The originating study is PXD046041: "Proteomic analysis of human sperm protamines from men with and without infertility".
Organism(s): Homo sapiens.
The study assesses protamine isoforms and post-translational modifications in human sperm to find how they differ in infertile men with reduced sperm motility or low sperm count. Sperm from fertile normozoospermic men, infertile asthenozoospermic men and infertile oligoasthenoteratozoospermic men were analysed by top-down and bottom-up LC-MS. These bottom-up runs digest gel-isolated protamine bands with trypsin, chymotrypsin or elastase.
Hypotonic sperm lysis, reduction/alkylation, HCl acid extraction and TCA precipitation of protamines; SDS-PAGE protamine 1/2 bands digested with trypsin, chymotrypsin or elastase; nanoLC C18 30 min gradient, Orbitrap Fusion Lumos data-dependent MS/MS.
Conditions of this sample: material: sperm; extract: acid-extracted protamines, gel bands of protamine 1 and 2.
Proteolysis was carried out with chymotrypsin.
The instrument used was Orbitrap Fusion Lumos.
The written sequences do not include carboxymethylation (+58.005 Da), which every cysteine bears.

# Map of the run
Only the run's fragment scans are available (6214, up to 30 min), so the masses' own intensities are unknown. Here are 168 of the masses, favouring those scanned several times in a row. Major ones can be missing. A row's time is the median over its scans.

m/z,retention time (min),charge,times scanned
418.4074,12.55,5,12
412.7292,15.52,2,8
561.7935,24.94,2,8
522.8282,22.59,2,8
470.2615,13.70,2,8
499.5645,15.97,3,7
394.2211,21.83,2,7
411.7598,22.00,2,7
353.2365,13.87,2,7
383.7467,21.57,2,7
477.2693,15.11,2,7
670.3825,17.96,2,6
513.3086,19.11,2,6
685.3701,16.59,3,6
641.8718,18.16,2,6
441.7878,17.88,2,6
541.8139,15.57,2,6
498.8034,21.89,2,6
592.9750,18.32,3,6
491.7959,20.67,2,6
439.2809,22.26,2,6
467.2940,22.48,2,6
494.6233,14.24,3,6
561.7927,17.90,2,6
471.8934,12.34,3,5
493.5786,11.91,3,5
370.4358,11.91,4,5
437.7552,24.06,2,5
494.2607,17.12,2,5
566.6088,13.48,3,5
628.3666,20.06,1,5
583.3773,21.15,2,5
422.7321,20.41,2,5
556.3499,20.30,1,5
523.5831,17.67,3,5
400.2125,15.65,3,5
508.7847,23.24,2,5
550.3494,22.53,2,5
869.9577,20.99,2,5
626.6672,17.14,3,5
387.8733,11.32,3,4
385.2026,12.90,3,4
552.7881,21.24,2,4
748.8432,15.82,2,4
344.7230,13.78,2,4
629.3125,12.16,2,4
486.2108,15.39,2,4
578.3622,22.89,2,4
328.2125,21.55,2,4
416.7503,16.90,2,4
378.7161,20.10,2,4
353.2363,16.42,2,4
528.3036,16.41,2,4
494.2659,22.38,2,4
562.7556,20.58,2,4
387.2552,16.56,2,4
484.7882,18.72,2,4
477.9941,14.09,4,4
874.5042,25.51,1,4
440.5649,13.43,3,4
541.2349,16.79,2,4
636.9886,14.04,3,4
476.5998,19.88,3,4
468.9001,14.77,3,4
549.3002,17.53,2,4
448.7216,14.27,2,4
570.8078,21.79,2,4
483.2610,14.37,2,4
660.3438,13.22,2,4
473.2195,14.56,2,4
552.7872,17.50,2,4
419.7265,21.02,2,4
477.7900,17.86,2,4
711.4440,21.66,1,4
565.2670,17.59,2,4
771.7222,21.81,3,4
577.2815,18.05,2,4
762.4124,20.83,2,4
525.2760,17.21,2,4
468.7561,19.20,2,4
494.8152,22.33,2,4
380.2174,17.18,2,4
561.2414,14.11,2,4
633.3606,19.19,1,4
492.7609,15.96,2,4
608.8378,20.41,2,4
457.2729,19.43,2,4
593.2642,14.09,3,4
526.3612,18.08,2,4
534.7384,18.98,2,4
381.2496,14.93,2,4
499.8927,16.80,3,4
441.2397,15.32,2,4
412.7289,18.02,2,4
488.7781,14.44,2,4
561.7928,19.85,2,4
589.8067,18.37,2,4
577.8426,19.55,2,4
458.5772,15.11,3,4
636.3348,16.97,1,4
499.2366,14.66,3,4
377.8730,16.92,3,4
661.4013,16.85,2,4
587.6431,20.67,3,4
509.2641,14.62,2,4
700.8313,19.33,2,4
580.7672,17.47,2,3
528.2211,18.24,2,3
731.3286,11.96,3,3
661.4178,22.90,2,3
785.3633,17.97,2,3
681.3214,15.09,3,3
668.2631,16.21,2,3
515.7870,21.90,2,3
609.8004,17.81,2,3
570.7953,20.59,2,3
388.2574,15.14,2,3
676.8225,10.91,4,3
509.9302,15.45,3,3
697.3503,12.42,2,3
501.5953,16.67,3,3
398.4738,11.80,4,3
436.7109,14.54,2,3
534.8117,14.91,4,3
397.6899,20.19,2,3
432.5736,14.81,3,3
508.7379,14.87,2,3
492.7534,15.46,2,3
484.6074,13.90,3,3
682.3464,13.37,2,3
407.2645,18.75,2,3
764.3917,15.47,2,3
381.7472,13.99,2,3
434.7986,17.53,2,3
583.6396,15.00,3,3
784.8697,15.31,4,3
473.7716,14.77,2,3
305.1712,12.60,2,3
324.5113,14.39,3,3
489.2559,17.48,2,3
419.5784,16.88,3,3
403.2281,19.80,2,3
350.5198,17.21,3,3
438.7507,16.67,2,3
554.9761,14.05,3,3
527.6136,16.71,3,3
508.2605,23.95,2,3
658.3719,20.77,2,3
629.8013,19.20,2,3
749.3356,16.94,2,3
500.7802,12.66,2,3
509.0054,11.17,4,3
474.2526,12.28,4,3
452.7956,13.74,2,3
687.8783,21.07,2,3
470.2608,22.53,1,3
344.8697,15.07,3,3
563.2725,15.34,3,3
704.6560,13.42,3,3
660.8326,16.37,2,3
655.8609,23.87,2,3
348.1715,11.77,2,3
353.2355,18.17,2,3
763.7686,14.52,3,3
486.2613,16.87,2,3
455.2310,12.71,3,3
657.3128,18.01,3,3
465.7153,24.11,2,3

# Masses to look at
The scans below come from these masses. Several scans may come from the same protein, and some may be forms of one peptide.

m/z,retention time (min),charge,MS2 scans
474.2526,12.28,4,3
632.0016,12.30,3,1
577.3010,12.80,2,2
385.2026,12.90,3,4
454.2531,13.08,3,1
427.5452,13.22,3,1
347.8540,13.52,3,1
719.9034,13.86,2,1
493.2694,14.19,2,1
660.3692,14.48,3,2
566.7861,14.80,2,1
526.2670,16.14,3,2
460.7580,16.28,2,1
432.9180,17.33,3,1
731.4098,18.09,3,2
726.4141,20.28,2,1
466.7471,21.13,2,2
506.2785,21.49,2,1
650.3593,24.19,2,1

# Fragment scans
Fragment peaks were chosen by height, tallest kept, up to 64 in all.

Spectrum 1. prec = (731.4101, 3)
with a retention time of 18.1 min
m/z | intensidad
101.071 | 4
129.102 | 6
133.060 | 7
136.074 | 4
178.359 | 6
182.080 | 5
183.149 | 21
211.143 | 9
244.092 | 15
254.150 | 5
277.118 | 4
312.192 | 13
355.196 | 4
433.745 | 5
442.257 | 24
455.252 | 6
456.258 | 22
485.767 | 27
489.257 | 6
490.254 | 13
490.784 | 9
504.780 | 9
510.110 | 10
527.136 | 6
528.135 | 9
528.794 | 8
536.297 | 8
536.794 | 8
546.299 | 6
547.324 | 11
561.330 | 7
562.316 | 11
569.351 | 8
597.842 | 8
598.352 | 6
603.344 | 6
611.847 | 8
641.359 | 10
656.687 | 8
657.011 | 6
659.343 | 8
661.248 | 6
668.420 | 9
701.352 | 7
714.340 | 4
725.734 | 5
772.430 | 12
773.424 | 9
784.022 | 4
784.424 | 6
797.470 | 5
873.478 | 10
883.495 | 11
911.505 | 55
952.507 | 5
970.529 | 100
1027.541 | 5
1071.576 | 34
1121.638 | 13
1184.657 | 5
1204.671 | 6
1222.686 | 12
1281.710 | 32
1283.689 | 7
Peak identities: 659.343 = y5, 772.430 = y6 +L, 873.478 = y7 +T, 970.529 = y8 +P, 485.767 = y8++, 1071.576 = y9 +T, 536.297 = y9++, 1184.657 = y10 +I, 1281.710 = y11 +P, 641.359 = y11++, 244.092 = b2 +DQ, 911.505 = b8, 456.258 = b8++, 504.780 = b9++ +P, 1121.638 = b10 +I, 561.330 = b10++, 1222.686 = b11 +T, 611.847 = b11++, 1204.671 = b11-H2O, 725.734 = parent-NH3+++, 183.149 = internal-PI-CO, 211.143 = internal-PI, 312.192 = internal-PIT, 101.071 = imm(Q), 536.794 = y9++ M+1
Assignment: DQVKRNAVPITPTLNREQL
Confidence in the match: 0.90
Protein: Alpha-S2-casein (CSN1S2, P02663, Bos taurus), a common contaminant

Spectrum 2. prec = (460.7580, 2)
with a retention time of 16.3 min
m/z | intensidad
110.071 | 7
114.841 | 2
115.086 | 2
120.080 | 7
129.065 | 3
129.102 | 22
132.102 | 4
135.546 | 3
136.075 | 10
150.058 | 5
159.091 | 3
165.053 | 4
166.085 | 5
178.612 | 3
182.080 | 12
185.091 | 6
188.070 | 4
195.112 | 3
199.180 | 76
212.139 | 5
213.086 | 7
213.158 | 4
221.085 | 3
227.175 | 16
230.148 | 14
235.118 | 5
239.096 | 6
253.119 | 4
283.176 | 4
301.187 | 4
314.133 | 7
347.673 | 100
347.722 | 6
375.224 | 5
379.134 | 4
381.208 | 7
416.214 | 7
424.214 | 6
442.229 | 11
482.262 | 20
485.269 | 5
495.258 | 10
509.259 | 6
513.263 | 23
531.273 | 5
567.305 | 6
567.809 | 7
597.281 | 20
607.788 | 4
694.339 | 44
Peak identities: 182.080 = y1 +Y, 253.119 = y2 +A, 381.208 = y3 +K, 482.262 = y4 +T, 597.281 = y5 +D, 694.339 = y6 +P, 347.673 = y6++, 227.175 = b2 +LL, 199.180 = a2, 185.091 = internal-PD-CO, 212.139 = internal-TK-H2O, 213.086 = internal-PD, 230.148 = internal-TK, 283.176 = internal-TKA-H2O, 301.187 = internal-TKA, 314.133 = internal-PDT, 416.214 = internal-DTKA, 442.229 = internal-PDTK, 513.263 = internal-PDTKA, 136.075 = imm(Y)
Assignment: LLPDTKAY
Confidence in the match: 0.99
Protein: Endoplasmin (HSP90B1, P14625)

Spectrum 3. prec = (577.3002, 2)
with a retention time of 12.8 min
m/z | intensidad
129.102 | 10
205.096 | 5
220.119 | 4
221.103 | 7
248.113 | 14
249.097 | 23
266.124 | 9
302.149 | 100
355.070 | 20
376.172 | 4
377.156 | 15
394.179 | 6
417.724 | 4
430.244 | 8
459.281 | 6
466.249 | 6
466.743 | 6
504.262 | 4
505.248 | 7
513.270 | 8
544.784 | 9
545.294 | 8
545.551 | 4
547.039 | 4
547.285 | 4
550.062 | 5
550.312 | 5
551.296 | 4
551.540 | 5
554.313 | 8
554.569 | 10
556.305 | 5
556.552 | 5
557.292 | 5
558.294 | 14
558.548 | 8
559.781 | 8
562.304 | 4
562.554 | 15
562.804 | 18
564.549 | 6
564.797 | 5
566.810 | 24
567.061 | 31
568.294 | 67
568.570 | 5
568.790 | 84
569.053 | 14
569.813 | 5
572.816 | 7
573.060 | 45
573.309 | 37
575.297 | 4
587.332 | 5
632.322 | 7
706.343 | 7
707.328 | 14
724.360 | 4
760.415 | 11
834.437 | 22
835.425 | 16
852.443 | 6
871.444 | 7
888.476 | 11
Peak identities: 205.096 = y1 +W, 302.149 = y2 +P, 430.244 = y3 +K, 632.322 = y5 +AM, 760.415 = y6 +K, 888.476 = y7 +Q, 513.270 = y8++ +H, 266.124 = b2 +QH, 394.179 = b3 +Q, 724.360 = b6 +KAM, 852.443 = b7 +K, 871.444 = y7-NH3, 248.113 = b2-H2O, 249.097 = b2-NH3, 376.172 = b3-H2O, 377.156 = b3-NH3, 504.262 = b4-H2O, 505.248 = b4-NH3, 575.297 = b5-H2O, 706.343 = b6-H2O, 707.328 = b6-NH3, 834.437 = b7-H2O, 835.425 = b7-NH3, 417.724 = b7-H2O++, 466.249 = b8-H2O++, 466.743 = b8-NH3++, 568.294 = parent-H2O++, 568.790 = parent-NH3++
Assignment: QHQKAMKPW
Confidence in the match: 0.99
Protein: Alpha-S2-casein (CSN1S2, P02663, Bos taurus), a common contaminant

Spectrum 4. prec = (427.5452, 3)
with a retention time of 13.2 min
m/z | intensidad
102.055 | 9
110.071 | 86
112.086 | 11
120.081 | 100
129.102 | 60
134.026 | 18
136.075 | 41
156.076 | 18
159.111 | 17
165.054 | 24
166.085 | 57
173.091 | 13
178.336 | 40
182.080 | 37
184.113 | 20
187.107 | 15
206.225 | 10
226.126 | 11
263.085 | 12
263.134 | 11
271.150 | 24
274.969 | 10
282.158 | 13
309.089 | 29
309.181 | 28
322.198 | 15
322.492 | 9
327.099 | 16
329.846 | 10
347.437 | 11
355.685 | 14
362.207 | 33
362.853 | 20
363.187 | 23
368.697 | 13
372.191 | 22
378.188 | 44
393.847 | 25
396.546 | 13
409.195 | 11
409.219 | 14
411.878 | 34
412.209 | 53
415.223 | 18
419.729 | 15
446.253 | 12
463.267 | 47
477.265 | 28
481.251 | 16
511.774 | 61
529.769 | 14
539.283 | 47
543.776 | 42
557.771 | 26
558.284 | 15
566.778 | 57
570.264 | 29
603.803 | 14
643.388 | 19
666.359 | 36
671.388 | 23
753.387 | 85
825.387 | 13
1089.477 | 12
Peak identities: 166.085 = y1 +F, 327.099 = y2 +C, 355.685 = y5++ +RKV, 825.387 = y6 +D, 271.150 = b2 +RN, 570.264 = b5 +PSD, 477.265 = b8++ +RKV, 557.771 = b9++ +C, 309.089 = y2-H2O, 112.086 = imm(R-NH3), 120.081 = imm(F)
Assignment: RNPSDRKVCF picked at isotope +1
Confidence in the match: 0.90
Protein: Vesicle-associated membrane protein-associated protein A (VAPA, Q9P0L0)

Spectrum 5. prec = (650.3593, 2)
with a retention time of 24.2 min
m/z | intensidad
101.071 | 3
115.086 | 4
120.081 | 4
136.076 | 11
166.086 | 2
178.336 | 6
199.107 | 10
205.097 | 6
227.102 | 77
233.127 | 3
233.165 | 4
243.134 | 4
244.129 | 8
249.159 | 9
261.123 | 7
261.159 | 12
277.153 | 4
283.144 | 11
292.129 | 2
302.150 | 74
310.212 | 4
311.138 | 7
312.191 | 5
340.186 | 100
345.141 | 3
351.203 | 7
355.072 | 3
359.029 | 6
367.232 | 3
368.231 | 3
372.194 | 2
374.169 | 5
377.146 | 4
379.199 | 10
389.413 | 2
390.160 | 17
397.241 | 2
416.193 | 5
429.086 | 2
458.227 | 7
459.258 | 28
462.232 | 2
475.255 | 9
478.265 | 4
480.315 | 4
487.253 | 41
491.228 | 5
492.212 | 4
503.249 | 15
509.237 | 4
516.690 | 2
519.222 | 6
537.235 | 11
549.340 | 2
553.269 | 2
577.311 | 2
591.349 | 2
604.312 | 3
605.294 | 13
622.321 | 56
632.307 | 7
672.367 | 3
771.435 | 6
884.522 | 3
Peak identities: 205.097 = y1 +W, 302.150 = y2 +P, 416.193 = y3 +N, 277.153 = b2 +LY, 462.232 = b4 +QG, 672.367 = b6 +PI, 771.435 = b7 +V, 884.522 = b8 +L, 249.159 = a2, 101.071 = imm(Q), 136.076 = imm(Y)
Assignment: LYQGPIVLNPW
Confidence in the match: 0.99
Protein: Alpha-S2-casein (CSN1S2, P02663, Bos taurus), a common contaminant

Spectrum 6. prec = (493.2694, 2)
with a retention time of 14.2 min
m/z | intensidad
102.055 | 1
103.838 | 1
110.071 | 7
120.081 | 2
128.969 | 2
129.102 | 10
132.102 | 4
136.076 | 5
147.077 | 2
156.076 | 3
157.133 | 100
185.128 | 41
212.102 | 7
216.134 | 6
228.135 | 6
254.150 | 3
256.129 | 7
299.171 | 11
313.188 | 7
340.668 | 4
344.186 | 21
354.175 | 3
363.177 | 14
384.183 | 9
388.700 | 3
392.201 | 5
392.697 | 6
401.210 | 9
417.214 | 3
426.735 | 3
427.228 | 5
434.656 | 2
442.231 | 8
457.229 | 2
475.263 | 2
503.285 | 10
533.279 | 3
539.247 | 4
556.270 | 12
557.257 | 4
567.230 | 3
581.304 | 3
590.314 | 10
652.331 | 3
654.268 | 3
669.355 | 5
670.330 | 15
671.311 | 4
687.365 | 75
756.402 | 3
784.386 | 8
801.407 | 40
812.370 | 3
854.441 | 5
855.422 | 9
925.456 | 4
Peak identities: 132.102 = y1 +L, 503.285 = y4 +KEN, 590.314 = y5 +S, 687.365 = y6 +P, 344.186 = y6++, 801.407 = y7 +N, 401.210 = y7++, 185.128 = b2 +AI, 299.171 = b3 +N, 854.441 = b8, 228.135 = y2-H2O, 669.355 = y6-H2O, 784.386 = y7-NH3, 392.201 = y7-H2O++, 392.697 = y7-NH3++, 157.133 = a2, 212.102 = internal-NP, 216.134 = internal-SK, 313.188 = internal-PSK, 427.228 = internal-NPSK, 442.231 = internal-PSKE, 556.270 = internal-PSKEN, 102.055 = imm(E)
Assignment: AINPSKENL
Confidence in the match: 0.99
Protein: Alpha-S2-casein (CSN1S2, P02663, Bos taurus), a common contaminant

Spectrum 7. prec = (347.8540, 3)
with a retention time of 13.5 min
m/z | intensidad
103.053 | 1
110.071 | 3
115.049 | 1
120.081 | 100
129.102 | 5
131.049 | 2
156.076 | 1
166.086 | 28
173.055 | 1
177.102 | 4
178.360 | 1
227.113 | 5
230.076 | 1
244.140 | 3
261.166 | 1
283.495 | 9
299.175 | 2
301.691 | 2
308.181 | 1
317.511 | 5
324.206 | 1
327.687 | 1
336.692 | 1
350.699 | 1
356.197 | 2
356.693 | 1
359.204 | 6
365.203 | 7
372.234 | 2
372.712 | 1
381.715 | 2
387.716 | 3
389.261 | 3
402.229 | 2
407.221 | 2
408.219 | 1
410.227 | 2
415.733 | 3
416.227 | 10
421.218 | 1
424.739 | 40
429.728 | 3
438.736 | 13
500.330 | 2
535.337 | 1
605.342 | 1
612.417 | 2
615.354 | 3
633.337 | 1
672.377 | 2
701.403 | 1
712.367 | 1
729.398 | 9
Peak identities: 166.086 = y1 +F, 244.140 = b2 +SR, 372.234 = b3 +K, 500.330 = b4 +K, 615.354 = b5 +D, 308.181 = b5++, 672.377 = b6 +G, 336.692 = b6++, 729.398 = b7 +G, 365.203 = b7++, 438.736 = b8++ +F, 227.113 = b2-NH3, 299.175 = b5-H2O++, 327.687 = b6-H2O++, 712.367 = b7-NH3, 356.197 = b7-H2O++, 356.693 = b7-NH3++, 429.728 = b8-H2O++, 701.403 = a7, 115.049 = internal-GG, 173.055 = internal-DG, 230.076 = internal-DGG, 120.081 = imm(F)
Assignment: SRKKDGGFF
Confidence in the match: 0.95
Protein: Cilia- and flagella-associated protein 276 (CFAP276, Q5T5A4)

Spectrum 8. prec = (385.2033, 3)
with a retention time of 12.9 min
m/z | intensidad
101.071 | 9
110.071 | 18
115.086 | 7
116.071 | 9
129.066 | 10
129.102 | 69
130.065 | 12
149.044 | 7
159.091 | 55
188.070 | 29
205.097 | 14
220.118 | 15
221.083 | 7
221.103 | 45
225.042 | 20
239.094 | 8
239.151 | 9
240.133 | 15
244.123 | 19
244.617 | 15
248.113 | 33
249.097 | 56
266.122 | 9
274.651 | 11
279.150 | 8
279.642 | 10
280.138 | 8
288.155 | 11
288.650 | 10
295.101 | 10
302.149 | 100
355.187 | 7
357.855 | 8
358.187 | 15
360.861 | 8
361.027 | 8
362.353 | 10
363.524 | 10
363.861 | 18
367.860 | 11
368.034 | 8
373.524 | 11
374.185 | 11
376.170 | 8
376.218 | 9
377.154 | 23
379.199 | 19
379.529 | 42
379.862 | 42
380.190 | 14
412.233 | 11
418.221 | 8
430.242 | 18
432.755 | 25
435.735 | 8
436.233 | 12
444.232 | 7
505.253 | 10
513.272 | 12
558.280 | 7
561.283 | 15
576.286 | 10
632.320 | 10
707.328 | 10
Same neutral mass as scan 3, at another charge and at about the same time. Recurring here: that scan's b2, y1, y2, y3, y5 and y8++.
Peak identities: 205.097 = y1 +W, 302.149 = y2 +P, 430.242 = y3 +K, 561.283 = y4 +M, 632.320 = y5 +A, 513.272 = y8++ +HQK, 266.122 = b2 +QH, 412.233 = y3-H2O, 248.113 = b2-H2O, 249.097 = b2-NH3, 376.170 = b3-H2O, 377.154 = b3-NH3, 505.253 = b4-NH3, 576.286 = b5-NH3, 288.155 = b5-H2O++, 288.650 = b5-NH3++, 707.328 = b6-NH3, 101.071 = a1, 379.199 = parent-H2O+++, 379.529 = parent-NH3+++, 110.071 = imm(H), 159.091 = imm(W), 379.862 = parent-NH3+++ M+1
Assignment: QHQKAMKPW
Confidence in the match: 0.99
Protein: Alpha-S2-casein (CSN1S2, P02663, Bos taurus), a common contaminant

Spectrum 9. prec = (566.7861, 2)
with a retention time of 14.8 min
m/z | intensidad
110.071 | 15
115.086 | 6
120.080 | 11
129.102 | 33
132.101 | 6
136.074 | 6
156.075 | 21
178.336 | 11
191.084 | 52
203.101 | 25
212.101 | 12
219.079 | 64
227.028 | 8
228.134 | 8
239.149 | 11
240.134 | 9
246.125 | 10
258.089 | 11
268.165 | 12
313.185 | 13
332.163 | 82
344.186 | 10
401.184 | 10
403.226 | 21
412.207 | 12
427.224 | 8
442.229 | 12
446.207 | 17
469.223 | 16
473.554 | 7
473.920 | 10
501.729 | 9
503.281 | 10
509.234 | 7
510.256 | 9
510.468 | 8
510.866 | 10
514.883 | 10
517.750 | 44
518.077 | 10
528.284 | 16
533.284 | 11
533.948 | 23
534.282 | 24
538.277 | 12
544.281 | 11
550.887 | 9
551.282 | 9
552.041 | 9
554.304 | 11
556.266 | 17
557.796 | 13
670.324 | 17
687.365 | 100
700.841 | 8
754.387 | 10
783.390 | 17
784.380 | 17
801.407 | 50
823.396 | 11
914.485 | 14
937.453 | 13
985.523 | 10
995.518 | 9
Relative to scan 6, this peptide measures about 147.03 Da heavier. Recurring here: that scan's y1, y4, y6, y6++ and y7. Moved by the same mass: scan 6's b2 to 332.163 (b3 here), b3 to 446.207 (b4 here).
Peak identities: 132.101 = y1 +L, 503.281 = y4 +KEN, 687.365 = y6 +PS, 344.186 = y6++, 801.407 = y7 +N, 914.485 = y8 +I, 985.523 = y9 +A, 219.079 = b2 +M[+15.9949]A, 332.163 = b3 +I, 446.207 = b4 +N, 228.134 = y2-H2O, 783.390 = y7-H2O, 784.380 = y7-NH3, 268.165 = b3-CH4SO, 191.084 = a2, 212.101 = internal-NP, 313.185 = internal-PSK, 442.229 = internal-PSKE, 556.266 = internal-PSKEN
Assignment: M[+15.9949]AINPSKENL
Confidence in the match: 0.99
Protein: Alpha-S2-casein (CSN1S2, P02663, Bos taurus), a common contaminant

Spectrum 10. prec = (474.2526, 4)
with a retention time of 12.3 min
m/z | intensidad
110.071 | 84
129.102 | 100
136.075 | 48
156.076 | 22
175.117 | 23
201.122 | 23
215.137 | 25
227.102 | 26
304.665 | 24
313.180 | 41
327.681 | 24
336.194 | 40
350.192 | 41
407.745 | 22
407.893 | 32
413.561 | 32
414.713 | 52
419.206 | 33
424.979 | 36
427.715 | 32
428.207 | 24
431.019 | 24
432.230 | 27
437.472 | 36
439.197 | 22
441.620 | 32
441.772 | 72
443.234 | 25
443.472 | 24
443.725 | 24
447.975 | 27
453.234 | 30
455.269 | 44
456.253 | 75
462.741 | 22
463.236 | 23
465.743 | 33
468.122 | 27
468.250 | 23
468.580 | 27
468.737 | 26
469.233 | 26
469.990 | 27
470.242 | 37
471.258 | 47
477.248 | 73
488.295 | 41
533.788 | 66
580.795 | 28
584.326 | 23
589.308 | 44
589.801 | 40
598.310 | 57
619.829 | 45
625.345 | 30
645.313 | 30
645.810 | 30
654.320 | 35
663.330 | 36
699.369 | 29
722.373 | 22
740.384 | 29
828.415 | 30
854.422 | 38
Peak identities: 488.295 = y4, 625.345 = y5 +H, 313.180 = y5++, 740.384 = y6 +D, 854.422 = y7 +N, 427.715 = y7++, 477.248 = y8++ +V, 533.788 = y9++ +L, 598.310 = y10++ +E, 589.308 = y15+++, 699.369 = b6, 350.192 = b6++, 828.415 = b7 +E, 414.713 = b7++, 471.258 = b8++ +L, 304.665 = y5-NH3++, 722.373 = y6-H2O, 419.206 = y7-NH3++, 468.250 = y8-H2O++, 468.737 = y8-NH3++, 589.801 = y10-NH3++, 654.320 = y11-NH3++, 455.269 = b4-H2O, 456.253 = b4-NH3, 462.741 = b8-NH3++, 469.990 = parent-NH3++++, 227.102 = internal-PE, 110.071 = imm(H), 470.242 = parent-NH3++++ M+1
Assignment: KRTSPEELVNDHARKN
Confidence in the match: 0.99
Protein: Sperm protein associated with the nucleus on the X chromosome D (SPANXD, Q9BXN6)

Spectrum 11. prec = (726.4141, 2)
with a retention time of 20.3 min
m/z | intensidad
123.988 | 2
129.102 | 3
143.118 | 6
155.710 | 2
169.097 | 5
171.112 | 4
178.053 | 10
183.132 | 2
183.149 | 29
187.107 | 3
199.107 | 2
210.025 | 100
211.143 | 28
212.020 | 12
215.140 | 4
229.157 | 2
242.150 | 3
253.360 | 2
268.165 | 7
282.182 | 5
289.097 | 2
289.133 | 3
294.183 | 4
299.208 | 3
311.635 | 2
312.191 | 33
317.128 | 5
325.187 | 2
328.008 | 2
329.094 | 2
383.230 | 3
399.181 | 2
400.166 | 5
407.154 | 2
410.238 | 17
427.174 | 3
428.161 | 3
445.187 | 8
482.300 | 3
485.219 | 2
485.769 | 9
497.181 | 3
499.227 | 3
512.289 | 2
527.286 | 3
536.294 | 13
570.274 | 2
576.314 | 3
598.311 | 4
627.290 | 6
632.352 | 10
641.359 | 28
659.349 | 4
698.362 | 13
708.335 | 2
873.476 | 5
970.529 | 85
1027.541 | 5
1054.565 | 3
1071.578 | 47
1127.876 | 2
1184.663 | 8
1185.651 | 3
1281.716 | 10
Relative to scan 1, this peptide measures about 740.39 Da lighter. The peaks in common include that scan's y7, y8, y8++, y9, y9++, y10, y11 and y11++. Moved by the same mass: scan 1's b8 to 171.112 (b2 here), b11 to 482.300 (b5 here).
Peak identities: 659.349 = y5, 873.476 = y7 +TL, 970.529 = y8 +P, 485.769 = y8++, 1071.578 = y9 +T, 536.294 = y9++, 1184.663 = y10 +I, 1281.716 = y11 +P, 641.359 = y11++, 171.112 = b2 +AV, 268.165 = b3 +P, 482.300 = b5 +IT, 242.150 = y2-H2O, 632.352 = y11-H2O++, 143.118 = a2, 183.149 = internal-PI-CO, 199.107 = internal-TP, 211.143 = internal-PI, 215.140 = internal-IT, 294.183 = internal-PIT-H2O, 312.191 = internal-PIT
Assignment: AVPITPTLNREQL
Confidence in the match: 0.99
Protein: Alpha-S2-casein (CSN1S2, P02663, Bos taurus), a common contaminant

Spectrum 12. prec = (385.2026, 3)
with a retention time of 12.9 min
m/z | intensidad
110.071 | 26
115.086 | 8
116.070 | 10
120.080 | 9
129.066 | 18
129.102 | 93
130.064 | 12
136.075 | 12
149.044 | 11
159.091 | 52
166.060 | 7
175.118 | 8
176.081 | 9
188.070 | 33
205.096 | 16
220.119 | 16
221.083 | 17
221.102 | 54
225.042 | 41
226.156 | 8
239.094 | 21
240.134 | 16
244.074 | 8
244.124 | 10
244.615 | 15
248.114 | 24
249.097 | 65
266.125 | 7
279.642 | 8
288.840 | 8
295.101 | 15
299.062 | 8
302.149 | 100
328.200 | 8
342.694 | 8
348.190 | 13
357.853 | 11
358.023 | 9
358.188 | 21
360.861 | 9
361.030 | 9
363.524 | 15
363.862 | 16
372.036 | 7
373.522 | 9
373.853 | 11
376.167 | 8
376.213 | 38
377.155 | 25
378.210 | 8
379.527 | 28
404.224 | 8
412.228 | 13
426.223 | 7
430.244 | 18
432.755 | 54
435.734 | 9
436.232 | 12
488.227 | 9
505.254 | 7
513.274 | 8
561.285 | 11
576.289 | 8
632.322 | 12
Same neutral mass as scan 3, in a different charge state and at about the same time. Recurring here: scan 3's b2, y1, y2, y3, y5 and y8++.
Peak identities: 205.096 = y1 +W, 302.149 = y2 +P, 430.244 = y3 +K, 561.285 = y4 +M, 632.322 = y5 +A, 513.274 = y8++ +HQK, 266.125 = b2 +QH, 436.232 = y7-NH3++, 248.114 = b2-H2O, 249.097 = b2-NH3, 377.155 = b3-NH3, 505.254 = b4-NH3, 576.289 = b5-NH3, 379.527 = parent-NH3+++, 328.200 = internal-QKA, 110.071 = imm(H), 159.091 = imm(W)
Assignment: QHQKAMKPW
Confidence in the match: 0.99
Protein: Alpha-S2-casein (CSN1S2, P02663, Bos taurus), a common contaminant

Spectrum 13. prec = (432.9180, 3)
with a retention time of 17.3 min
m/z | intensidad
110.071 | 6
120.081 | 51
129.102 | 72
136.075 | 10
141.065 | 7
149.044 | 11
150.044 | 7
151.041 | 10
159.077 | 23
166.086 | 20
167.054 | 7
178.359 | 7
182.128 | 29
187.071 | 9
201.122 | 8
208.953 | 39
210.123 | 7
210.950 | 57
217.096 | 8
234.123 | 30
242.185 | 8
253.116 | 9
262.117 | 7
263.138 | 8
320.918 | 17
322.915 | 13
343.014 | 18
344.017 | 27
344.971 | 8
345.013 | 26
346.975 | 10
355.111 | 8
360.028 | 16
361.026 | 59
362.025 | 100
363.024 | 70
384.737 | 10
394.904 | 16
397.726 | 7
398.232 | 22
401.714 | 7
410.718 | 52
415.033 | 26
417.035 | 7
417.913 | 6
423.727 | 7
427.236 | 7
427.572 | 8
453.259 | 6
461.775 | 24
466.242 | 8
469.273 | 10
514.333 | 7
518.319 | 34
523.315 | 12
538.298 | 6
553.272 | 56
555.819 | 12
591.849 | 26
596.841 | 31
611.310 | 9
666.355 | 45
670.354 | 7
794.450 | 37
Peak identities: 466.242 = y3 +QRY, 553.272 = y4 +S, 666.355 = y5 +I, 794.450 = y6 +K, 397.726 = y6++, 461.775 = y7++ +K, 518.319 = y8++ +L, 591.849 = y9++ +F, 394.904 = y9+++, 262.117 = b2 +NF, 453.259 = y7-NH3++, 234.123 = a2, 427.236 = parent-NH3+++, 120.081 = imm(F), 136.075 = imm(Y), 427.572 = parent-NH3+++ M+1
Assignment: NFLKKISQRY
Confidence in the match: 0.99
Protein: Alpha-S2-casein (CSN1S2, P02663, Bos taurus), a common contaminant

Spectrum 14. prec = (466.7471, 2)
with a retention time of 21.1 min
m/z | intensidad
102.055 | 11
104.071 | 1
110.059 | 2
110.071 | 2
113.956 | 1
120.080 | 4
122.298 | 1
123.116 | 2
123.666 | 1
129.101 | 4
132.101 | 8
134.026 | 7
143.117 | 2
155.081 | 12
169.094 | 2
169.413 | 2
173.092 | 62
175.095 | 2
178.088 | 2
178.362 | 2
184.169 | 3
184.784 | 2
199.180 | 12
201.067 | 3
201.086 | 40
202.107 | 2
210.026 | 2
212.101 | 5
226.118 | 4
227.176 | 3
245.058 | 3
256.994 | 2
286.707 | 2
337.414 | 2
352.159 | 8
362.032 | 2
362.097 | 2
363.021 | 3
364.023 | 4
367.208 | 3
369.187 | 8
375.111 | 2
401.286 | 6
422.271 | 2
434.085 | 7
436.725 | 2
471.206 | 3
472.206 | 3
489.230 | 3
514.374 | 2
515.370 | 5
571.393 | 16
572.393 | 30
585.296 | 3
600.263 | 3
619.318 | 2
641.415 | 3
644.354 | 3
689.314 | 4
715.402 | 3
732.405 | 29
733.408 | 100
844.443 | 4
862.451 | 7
Peak identities: 132.101 = y1 +L, 401.286 = y3 +RI, 514.374 = y4 +L, 571.393 = y5 +G, 732.405 = y6 +C, 201.086 = b2 +AE, 362.097 = b3 +C, 227.176 = y2-H2O, 173.092 = a2, 102.055 = imm(E)
Assignment: AECGLRIL
Confidence in the match: 0.99
Protein: Phospholipid hydroperoxide glutathione peroxidase GPX4 (GPX4, P36969)

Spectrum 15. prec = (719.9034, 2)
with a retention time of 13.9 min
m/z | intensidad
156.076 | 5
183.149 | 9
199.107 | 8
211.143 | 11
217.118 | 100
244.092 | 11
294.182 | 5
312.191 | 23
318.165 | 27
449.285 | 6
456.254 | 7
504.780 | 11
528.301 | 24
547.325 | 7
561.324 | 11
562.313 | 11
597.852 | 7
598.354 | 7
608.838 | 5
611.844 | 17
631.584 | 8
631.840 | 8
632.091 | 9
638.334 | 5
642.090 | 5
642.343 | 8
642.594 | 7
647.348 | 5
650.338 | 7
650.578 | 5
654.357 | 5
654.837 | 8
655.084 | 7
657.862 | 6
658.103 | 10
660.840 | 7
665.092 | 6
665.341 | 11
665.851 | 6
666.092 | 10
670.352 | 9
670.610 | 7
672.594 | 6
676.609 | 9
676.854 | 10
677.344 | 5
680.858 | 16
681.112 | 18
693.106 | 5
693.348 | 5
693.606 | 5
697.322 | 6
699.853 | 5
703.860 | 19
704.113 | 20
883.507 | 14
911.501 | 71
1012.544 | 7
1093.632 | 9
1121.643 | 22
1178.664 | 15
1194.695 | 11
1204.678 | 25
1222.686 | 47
Compared with scan 1, the neutral mass is about 753.42 Da lighter. Recurring here: scan 1's b2, b8, b8++, b9++, b10, b10++, b11 and b11++. Shifted by that mass: that scan's y8 to 217.118 (y2 here), y9 to 318.165 (y3 here), y11 to 528.301 (y5 here).
Peak identities: 217.118 = y2 +PT, 318.165 = y3 +T, 528.301 = y5 +PI, 598.354 = y11++, 244.092 = b2 +DQ, 911.501 = b8, 456.254 = b8++, 504.780 = b9++ +P, 1121.643 = b10 +I, 561.324 = b10++, 1222.686 = b11 +T, 611.844 = b11++, 199.107 = y2-H2O, 1204.678 = b11-H2O, 883.507 = a8, 1194.695 = a11, 183.149 = internal-PI-CO, 211.143 = internal-PI, 294.182 = internal-PIT-H2O, 312.191 = internal-PIT
Assignment: DQVKRNAVPITPT
Confidence in the match: 0.90
Protein: Alpha-S2-casein (CSN1S2, P02663, Bos taurus), a common contaminant

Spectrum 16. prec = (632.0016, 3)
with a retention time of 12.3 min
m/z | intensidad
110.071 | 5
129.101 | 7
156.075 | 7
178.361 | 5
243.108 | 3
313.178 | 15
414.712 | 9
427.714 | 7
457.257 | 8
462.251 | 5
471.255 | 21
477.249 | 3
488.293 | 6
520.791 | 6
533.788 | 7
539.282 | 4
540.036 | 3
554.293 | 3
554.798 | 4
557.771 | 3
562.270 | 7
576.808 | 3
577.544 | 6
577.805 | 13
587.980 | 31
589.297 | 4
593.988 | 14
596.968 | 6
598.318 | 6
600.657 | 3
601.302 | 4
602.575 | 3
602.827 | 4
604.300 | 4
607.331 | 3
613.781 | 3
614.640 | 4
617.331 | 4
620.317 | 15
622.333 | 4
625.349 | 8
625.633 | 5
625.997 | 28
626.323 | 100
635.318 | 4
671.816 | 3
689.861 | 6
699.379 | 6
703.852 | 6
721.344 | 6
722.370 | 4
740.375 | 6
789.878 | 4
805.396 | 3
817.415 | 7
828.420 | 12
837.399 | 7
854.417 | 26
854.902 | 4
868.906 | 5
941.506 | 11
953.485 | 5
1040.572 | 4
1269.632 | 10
Same neutral mass as scan 10, in a different charge state and at about the same time. Recurring here: scan 10's y5, y5++, y6, y7, y7++, y8++, y9++ and y10++.
Peak identities: 488.293 = y4, 625.349 = y5 +H, 313.178 = y5++, 740.375 = y6 +D, 854.417 = y7 +N, 427.714 = y7++, 953.485 = y8 +V, 477.249 = y8++, 533.788 = y9++ +L, 598.318 = y10++ +E, 805.396 = y14++, 699.379 = b6, 828.420 = b7 +E, 414.712 = b7++, 941.506 = b8 +L, 471.255 = b8++, 1040.572 = b9 +V, 520.791 = b9++, 577.805 = b10++ +N, 1269.632 = b11 +D, 635.318 = b11++, 703.852 = b12++ +H, 817.415 = b14++ +AR, 722.370 = y6-H2O, 837.399 = y7-NH3, 589.297 = y10-H2O++, 462.251 = b8-H2O++, 625.997 = parent-H2O+++, 626.323 = parent-NH3+++, 110.071 = imm(H)
Assignment: KRTSPEELVNDHARKN
Confidence in the match: 0.99
Protein: Sperm protein associated with the nucleus on the X chromosome D (SPANXD, Q9BXN6)

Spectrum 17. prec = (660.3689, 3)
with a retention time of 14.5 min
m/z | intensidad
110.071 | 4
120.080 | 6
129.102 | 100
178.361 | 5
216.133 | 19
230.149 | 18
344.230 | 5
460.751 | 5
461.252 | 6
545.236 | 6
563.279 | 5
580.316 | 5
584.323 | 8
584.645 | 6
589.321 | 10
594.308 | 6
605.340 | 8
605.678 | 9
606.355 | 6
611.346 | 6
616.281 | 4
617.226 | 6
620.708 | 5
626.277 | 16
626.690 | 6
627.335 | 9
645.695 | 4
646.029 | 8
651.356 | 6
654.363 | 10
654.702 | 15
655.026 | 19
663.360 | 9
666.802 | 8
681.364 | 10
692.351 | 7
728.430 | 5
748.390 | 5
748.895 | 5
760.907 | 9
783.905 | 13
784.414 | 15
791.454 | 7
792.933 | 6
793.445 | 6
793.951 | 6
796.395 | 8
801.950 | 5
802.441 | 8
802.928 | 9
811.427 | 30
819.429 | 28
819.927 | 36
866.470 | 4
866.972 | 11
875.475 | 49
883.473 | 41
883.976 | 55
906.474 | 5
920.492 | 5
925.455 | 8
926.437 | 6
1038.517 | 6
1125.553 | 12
Peak identities: 663.360 = y5, 791.454 = y6 +K, 920.492 = y7 +E, 460.751 = y7++, 760.907 = y12++, 811.427 = y13++ +T, 875.475 = y14++ +K, 626.690 = y15+++ +K, 230.149 = b2 +TK, 793.951 = b13++, 802.441 = y13-H2O++, 802.928 = y13-NH3++, 866.470 = y14-H2O++, 866.972 = y14-NH3++, 654.363 = parent-H2O+++, 654.702 = parent-NH3+++, 120.080 = imm(F), 461.252 = y7++ M+1
Assignment: TKKTKLTEEEKNRLNF
Confidence in the match: 0.90
Protein: Alpha-S2-casein (CSN1S2, P02663, Bos taurus), a common contaminant

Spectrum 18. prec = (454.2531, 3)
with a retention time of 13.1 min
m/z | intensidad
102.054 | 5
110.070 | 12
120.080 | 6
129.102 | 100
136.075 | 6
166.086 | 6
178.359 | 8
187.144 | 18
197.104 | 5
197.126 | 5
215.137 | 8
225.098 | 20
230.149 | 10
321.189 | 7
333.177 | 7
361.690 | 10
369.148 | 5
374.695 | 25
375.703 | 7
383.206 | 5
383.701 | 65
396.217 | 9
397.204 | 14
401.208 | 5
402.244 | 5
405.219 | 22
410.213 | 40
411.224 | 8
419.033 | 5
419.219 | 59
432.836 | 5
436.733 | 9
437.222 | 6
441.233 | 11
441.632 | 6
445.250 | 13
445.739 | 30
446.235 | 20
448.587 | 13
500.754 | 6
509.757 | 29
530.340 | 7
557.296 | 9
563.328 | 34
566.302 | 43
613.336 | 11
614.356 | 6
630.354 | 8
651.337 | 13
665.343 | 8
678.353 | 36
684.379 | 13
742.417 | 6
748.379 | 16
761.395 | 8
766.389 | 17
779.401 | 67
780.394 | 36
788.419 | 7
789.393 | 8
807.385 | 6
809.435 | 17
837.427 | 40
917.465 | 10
Peak identities: 402.244 = y3 +NRL, 530.340 = y4 +K, 788.419 = y6 +EE, 917.465 = y7 +E, 509.757 = y8++ +T, 566.302 = y9++ +L, 630.354 = y10++ +K, 230.149 = b2 +TK, 321.189 = y5-H2O++, 500.754 = y8-H2O++, 557.296 = y9-H2O++, 102.054 = imm(E)
Assignment: TKLTEEEKNRL
Confidence in the match: 0.90
Protein: Alpha-S2-casein (CSN1S2, P02663, Bos taurus), a common contaminant

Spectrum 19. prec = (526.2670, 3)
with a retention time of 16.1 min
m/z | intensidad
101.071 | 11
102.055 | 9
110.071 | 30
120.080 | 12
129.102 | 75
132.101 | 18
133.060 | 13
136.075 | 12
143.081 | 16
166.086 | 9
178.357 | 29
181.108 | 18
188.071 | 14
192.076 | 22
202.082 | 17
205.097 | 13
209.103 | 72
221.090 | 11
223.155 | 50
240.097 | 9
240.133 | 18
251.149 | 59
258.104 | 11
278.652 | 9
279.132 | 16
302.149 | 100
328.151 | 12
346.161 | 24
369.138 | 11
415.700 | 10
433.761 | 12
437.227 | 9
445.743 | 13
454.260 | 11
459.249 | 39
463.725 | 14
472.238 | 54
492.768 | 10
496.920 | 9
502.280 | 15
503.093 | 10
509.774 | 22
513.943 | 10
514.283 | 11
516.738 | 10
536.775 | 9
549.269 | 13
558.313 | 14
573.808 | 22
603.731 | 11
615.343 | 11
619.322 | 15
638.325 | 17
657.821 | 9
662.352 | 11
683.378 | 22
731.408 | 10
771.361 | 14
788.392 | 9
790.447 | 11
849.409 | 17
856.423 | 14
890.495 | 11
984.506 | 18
Peak identities: 205.097 = y1 +W, 302.149 = y2 +P, 890.495 = b8, 445.743 = b8++, 509.774 = b9++ +Q, 573.808 = b10++ +Q, 638.325 = b11++ +E, 437.227 = b8-NH3++, 101.071 = imm(Q), 102.055 = imm(E), 110.071 = imm(H)
Assignment: KNPTHLAQQQEPW
Confidence in the match: 0.90
Protein: Cilia- and flagella-associated protein 276 (CFAP276, Q5T5A4)

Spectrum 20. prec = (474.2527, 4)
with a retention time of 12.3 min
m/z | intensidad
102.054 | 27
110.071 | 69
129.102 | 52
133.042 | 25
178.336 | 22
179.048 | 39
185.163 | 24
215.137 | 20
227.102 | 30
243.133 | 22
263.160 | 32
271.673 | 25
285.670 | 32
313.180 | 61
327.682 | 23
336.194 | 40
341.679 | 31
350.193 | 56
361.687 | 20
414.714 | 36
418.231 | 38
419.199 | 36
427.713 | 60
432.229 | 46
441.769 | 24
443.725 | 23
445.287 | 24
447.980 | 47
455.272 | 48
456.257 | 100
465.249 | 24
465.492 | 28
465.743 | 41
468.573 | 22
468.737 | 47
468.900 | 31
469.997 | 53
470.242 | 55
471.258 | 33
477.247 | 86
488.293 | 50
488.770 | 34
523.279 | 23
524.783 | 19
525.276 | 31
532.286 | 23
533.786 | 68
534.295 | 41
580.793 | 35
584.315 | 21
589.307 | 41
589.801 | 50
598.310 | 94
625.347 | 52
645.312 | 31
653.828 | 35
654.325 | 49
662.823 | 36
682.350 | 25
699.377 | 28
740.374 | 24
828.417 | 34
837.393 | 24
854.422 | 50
The same precursor as scan 10 and at about the same time. Recurring here: scan 10's y5++, y6, y7, y7++, y8++, y9++, y10++ and y15+++.
Peak identities: 488.293 = y4, 625.347 = y5 +H, 313.180 = y5++, 740.374 = y6 +D, 854.422 = y7 +N, 427.713 = y7++, 477.247 = y8++ +V, 533.786 = y9++ +L, 598.310 = y10++ +E, 662.823 = y11++ +E, 589.307 = y15+++, 285.670 = b5++, 699.377 = b6 +E, 350.193 = b6++, 828.417 = b7 +E, 414.714 = b7++, 471.258 = b8++ +L, 361.687 = y6-H2O++, 837.393 = y7-NH3, 419.199 = y7-NH3++, 468.737 = y8-NH3++, 524.783 = y9-H2O++, 525.276 = y9-NH3++, 589.801 = y10-NH3++, 653.828 = y11-H2O++, 654.325 = y11-NH3++, 455.272 = b4-H2O, 456.257 = b4-NH3, 682.350 = b6-NH3, 341.679 = b6-NH3++, 469.997 = parent-NH3++++, 215.137 = internal-EL-CO, 227.102 = internal-PE, 243.133 = internal-EL, 102.054 = imm(E), 110.071 = imm(H)
Assignment: KRTSPEELVNDHARKN
Confidence in the match: 0.99
Protein: Sperm protein associated with the nucleus on the X chromosome D (SPANXD, Q9BXN6)

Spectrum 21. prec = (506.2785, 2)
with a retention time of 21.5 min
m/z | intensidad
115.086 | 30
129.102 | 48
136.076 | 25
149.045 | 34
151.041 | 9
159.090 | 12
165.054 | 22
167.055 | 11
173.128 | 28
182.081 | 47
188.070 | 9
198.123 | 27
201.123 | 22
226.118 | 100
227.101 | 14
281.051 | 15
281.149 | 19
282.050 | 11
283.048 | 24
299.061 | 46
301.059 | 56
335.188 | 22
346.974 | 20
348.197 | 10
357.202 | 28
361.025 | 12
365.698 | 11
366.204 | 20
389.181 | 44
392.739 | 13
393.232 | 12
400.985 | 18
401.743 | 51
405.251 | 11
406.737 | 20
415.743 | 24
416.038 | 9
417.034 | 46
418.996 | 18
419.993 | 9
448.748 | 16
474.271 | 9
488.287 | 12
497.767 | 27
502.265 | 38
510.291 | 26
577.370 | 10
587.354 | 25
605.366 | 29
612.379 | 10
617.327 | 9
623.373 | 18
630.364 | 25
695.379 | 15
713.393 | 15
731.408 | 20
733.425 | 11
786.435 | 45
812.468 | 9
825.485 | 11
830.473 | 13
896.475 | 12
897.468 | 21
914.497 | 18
Peak identities: 182.081 = y1 +Y, 281.149 = y2 +V, 510.291 = y4 +KT, 623.373 = y5 +L, 786.435 = y6 +Y, 914.497 = y7 +Q, 226.118 = b2 +PQ, 389.181 = b3 +Y, 502.265 = b4 +L, 630.364 = b5 +K, 731.408 = b6 +T, 366.204 = b6++, 830.473 = b7 +V, 415.743 = b7++, 605.366 = y5-H2O, 897.468 = y7-NH3, 448.748 = y7-H2O++, 713.393 = b6-H2O, 357.202 = b6-H2O++, 812.468 = b7-H2O, 406.737 = b7-H2O++, 198.123 = a2, 474.271 = a4, 497.767 = parent-NH3++, 173.128 = internal-TV-CO, 201.123 = internal-TV, 405.251 = internal-YLK, 136.076 = imm(Y)
Assignment: PQYLKTVY
Confidence in the match: 0.99
Protein: Alpha-S2-casein (CSN1S2, P02663, Bos taurus), a common contaminant

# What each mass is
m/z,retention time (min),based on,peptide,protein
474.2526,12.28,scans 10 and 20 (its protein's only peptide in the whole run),KRTSPEELVNDHARKN,SPANXD (rests on one peptide)
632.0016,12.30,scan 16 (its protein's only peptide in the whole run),KRTSPEELVNDHARKN,SPANXD (rests on one peptide)
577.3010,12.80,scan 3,QHQKAMKPW,"CSN1S2 of Bos taurus, a contaminant"
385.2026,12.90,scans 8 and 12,QHQKAMKPW,"CSN1S2 of Bos taurus, a contaminant"
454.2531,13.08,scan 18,TKLTEEEKNRL,"CSN1S2 of Bos taurus, a contaminant"
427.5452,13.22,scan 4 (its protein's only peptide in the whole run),RNPSDRKVCF picked at isotope +1,VAPA (rests on one peptide)
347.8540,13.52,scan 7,SRKKDGGFF,CFAP276
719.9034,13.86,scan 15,DQVKRNAVPITPT,"CSN1S2 of Bos taurus, a contaminant"
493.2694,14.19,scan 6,AINPSKENL,"CSN1S2 of Bos taurus, a contaminant"
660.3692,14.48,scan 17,TKKTKLTEEEKNRLNF,"CSN1S2 of Bos taurus, a contaminant"
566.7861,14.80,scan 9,M[+15.9949]AINPSKENL,"CSN1S2 of Bos taurus, a contaminant"
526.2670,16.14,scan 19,KNPTHLAQQQEPW,CFAP276
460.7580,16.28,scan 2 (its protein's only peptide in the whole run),LLPDTKAY,HSP90B1 (rests on one peptide)
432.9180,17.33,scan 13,NFLKKISQRY,"CSN1S2 of Bos taurus, a contaminant"
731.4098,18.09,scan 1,DQVKRNAVPITPTLNREQL,"CSN1S2 of Bos taurus, a contaminant"
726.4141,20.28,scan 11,AVPITPTLNREQL,"CSN1S2 of Bos taurus, a contaminant"
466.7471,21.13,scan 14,AECGLRIL,GPX4
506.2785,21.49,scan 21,PQYLKTVY,"CSN1S2 of Bos taurus, a contaminant"
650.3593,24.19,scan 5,LYQGPIVLNPW,"CSN1S2 of Bos taurus, a contaminant"

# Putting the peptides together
- Scans 1, 3, 5, 6, 8, 9, 11, 12, 13, 15, 17, 18 and 21: 11 peptides of Alpha-S2-casein (CSN1S2, P02663, Bos taurus), a common contaminant. These scans cover residues 41-50, 114-143, 163-186 and 192-208 of its 222 residues.
- Scans 7 and 19: 2 peptides of Cilia- and flagella-associated protein 276 (CFAP276, Q5T5A4). These scans cover residues 32-44 and 159-167 of its 169 residues.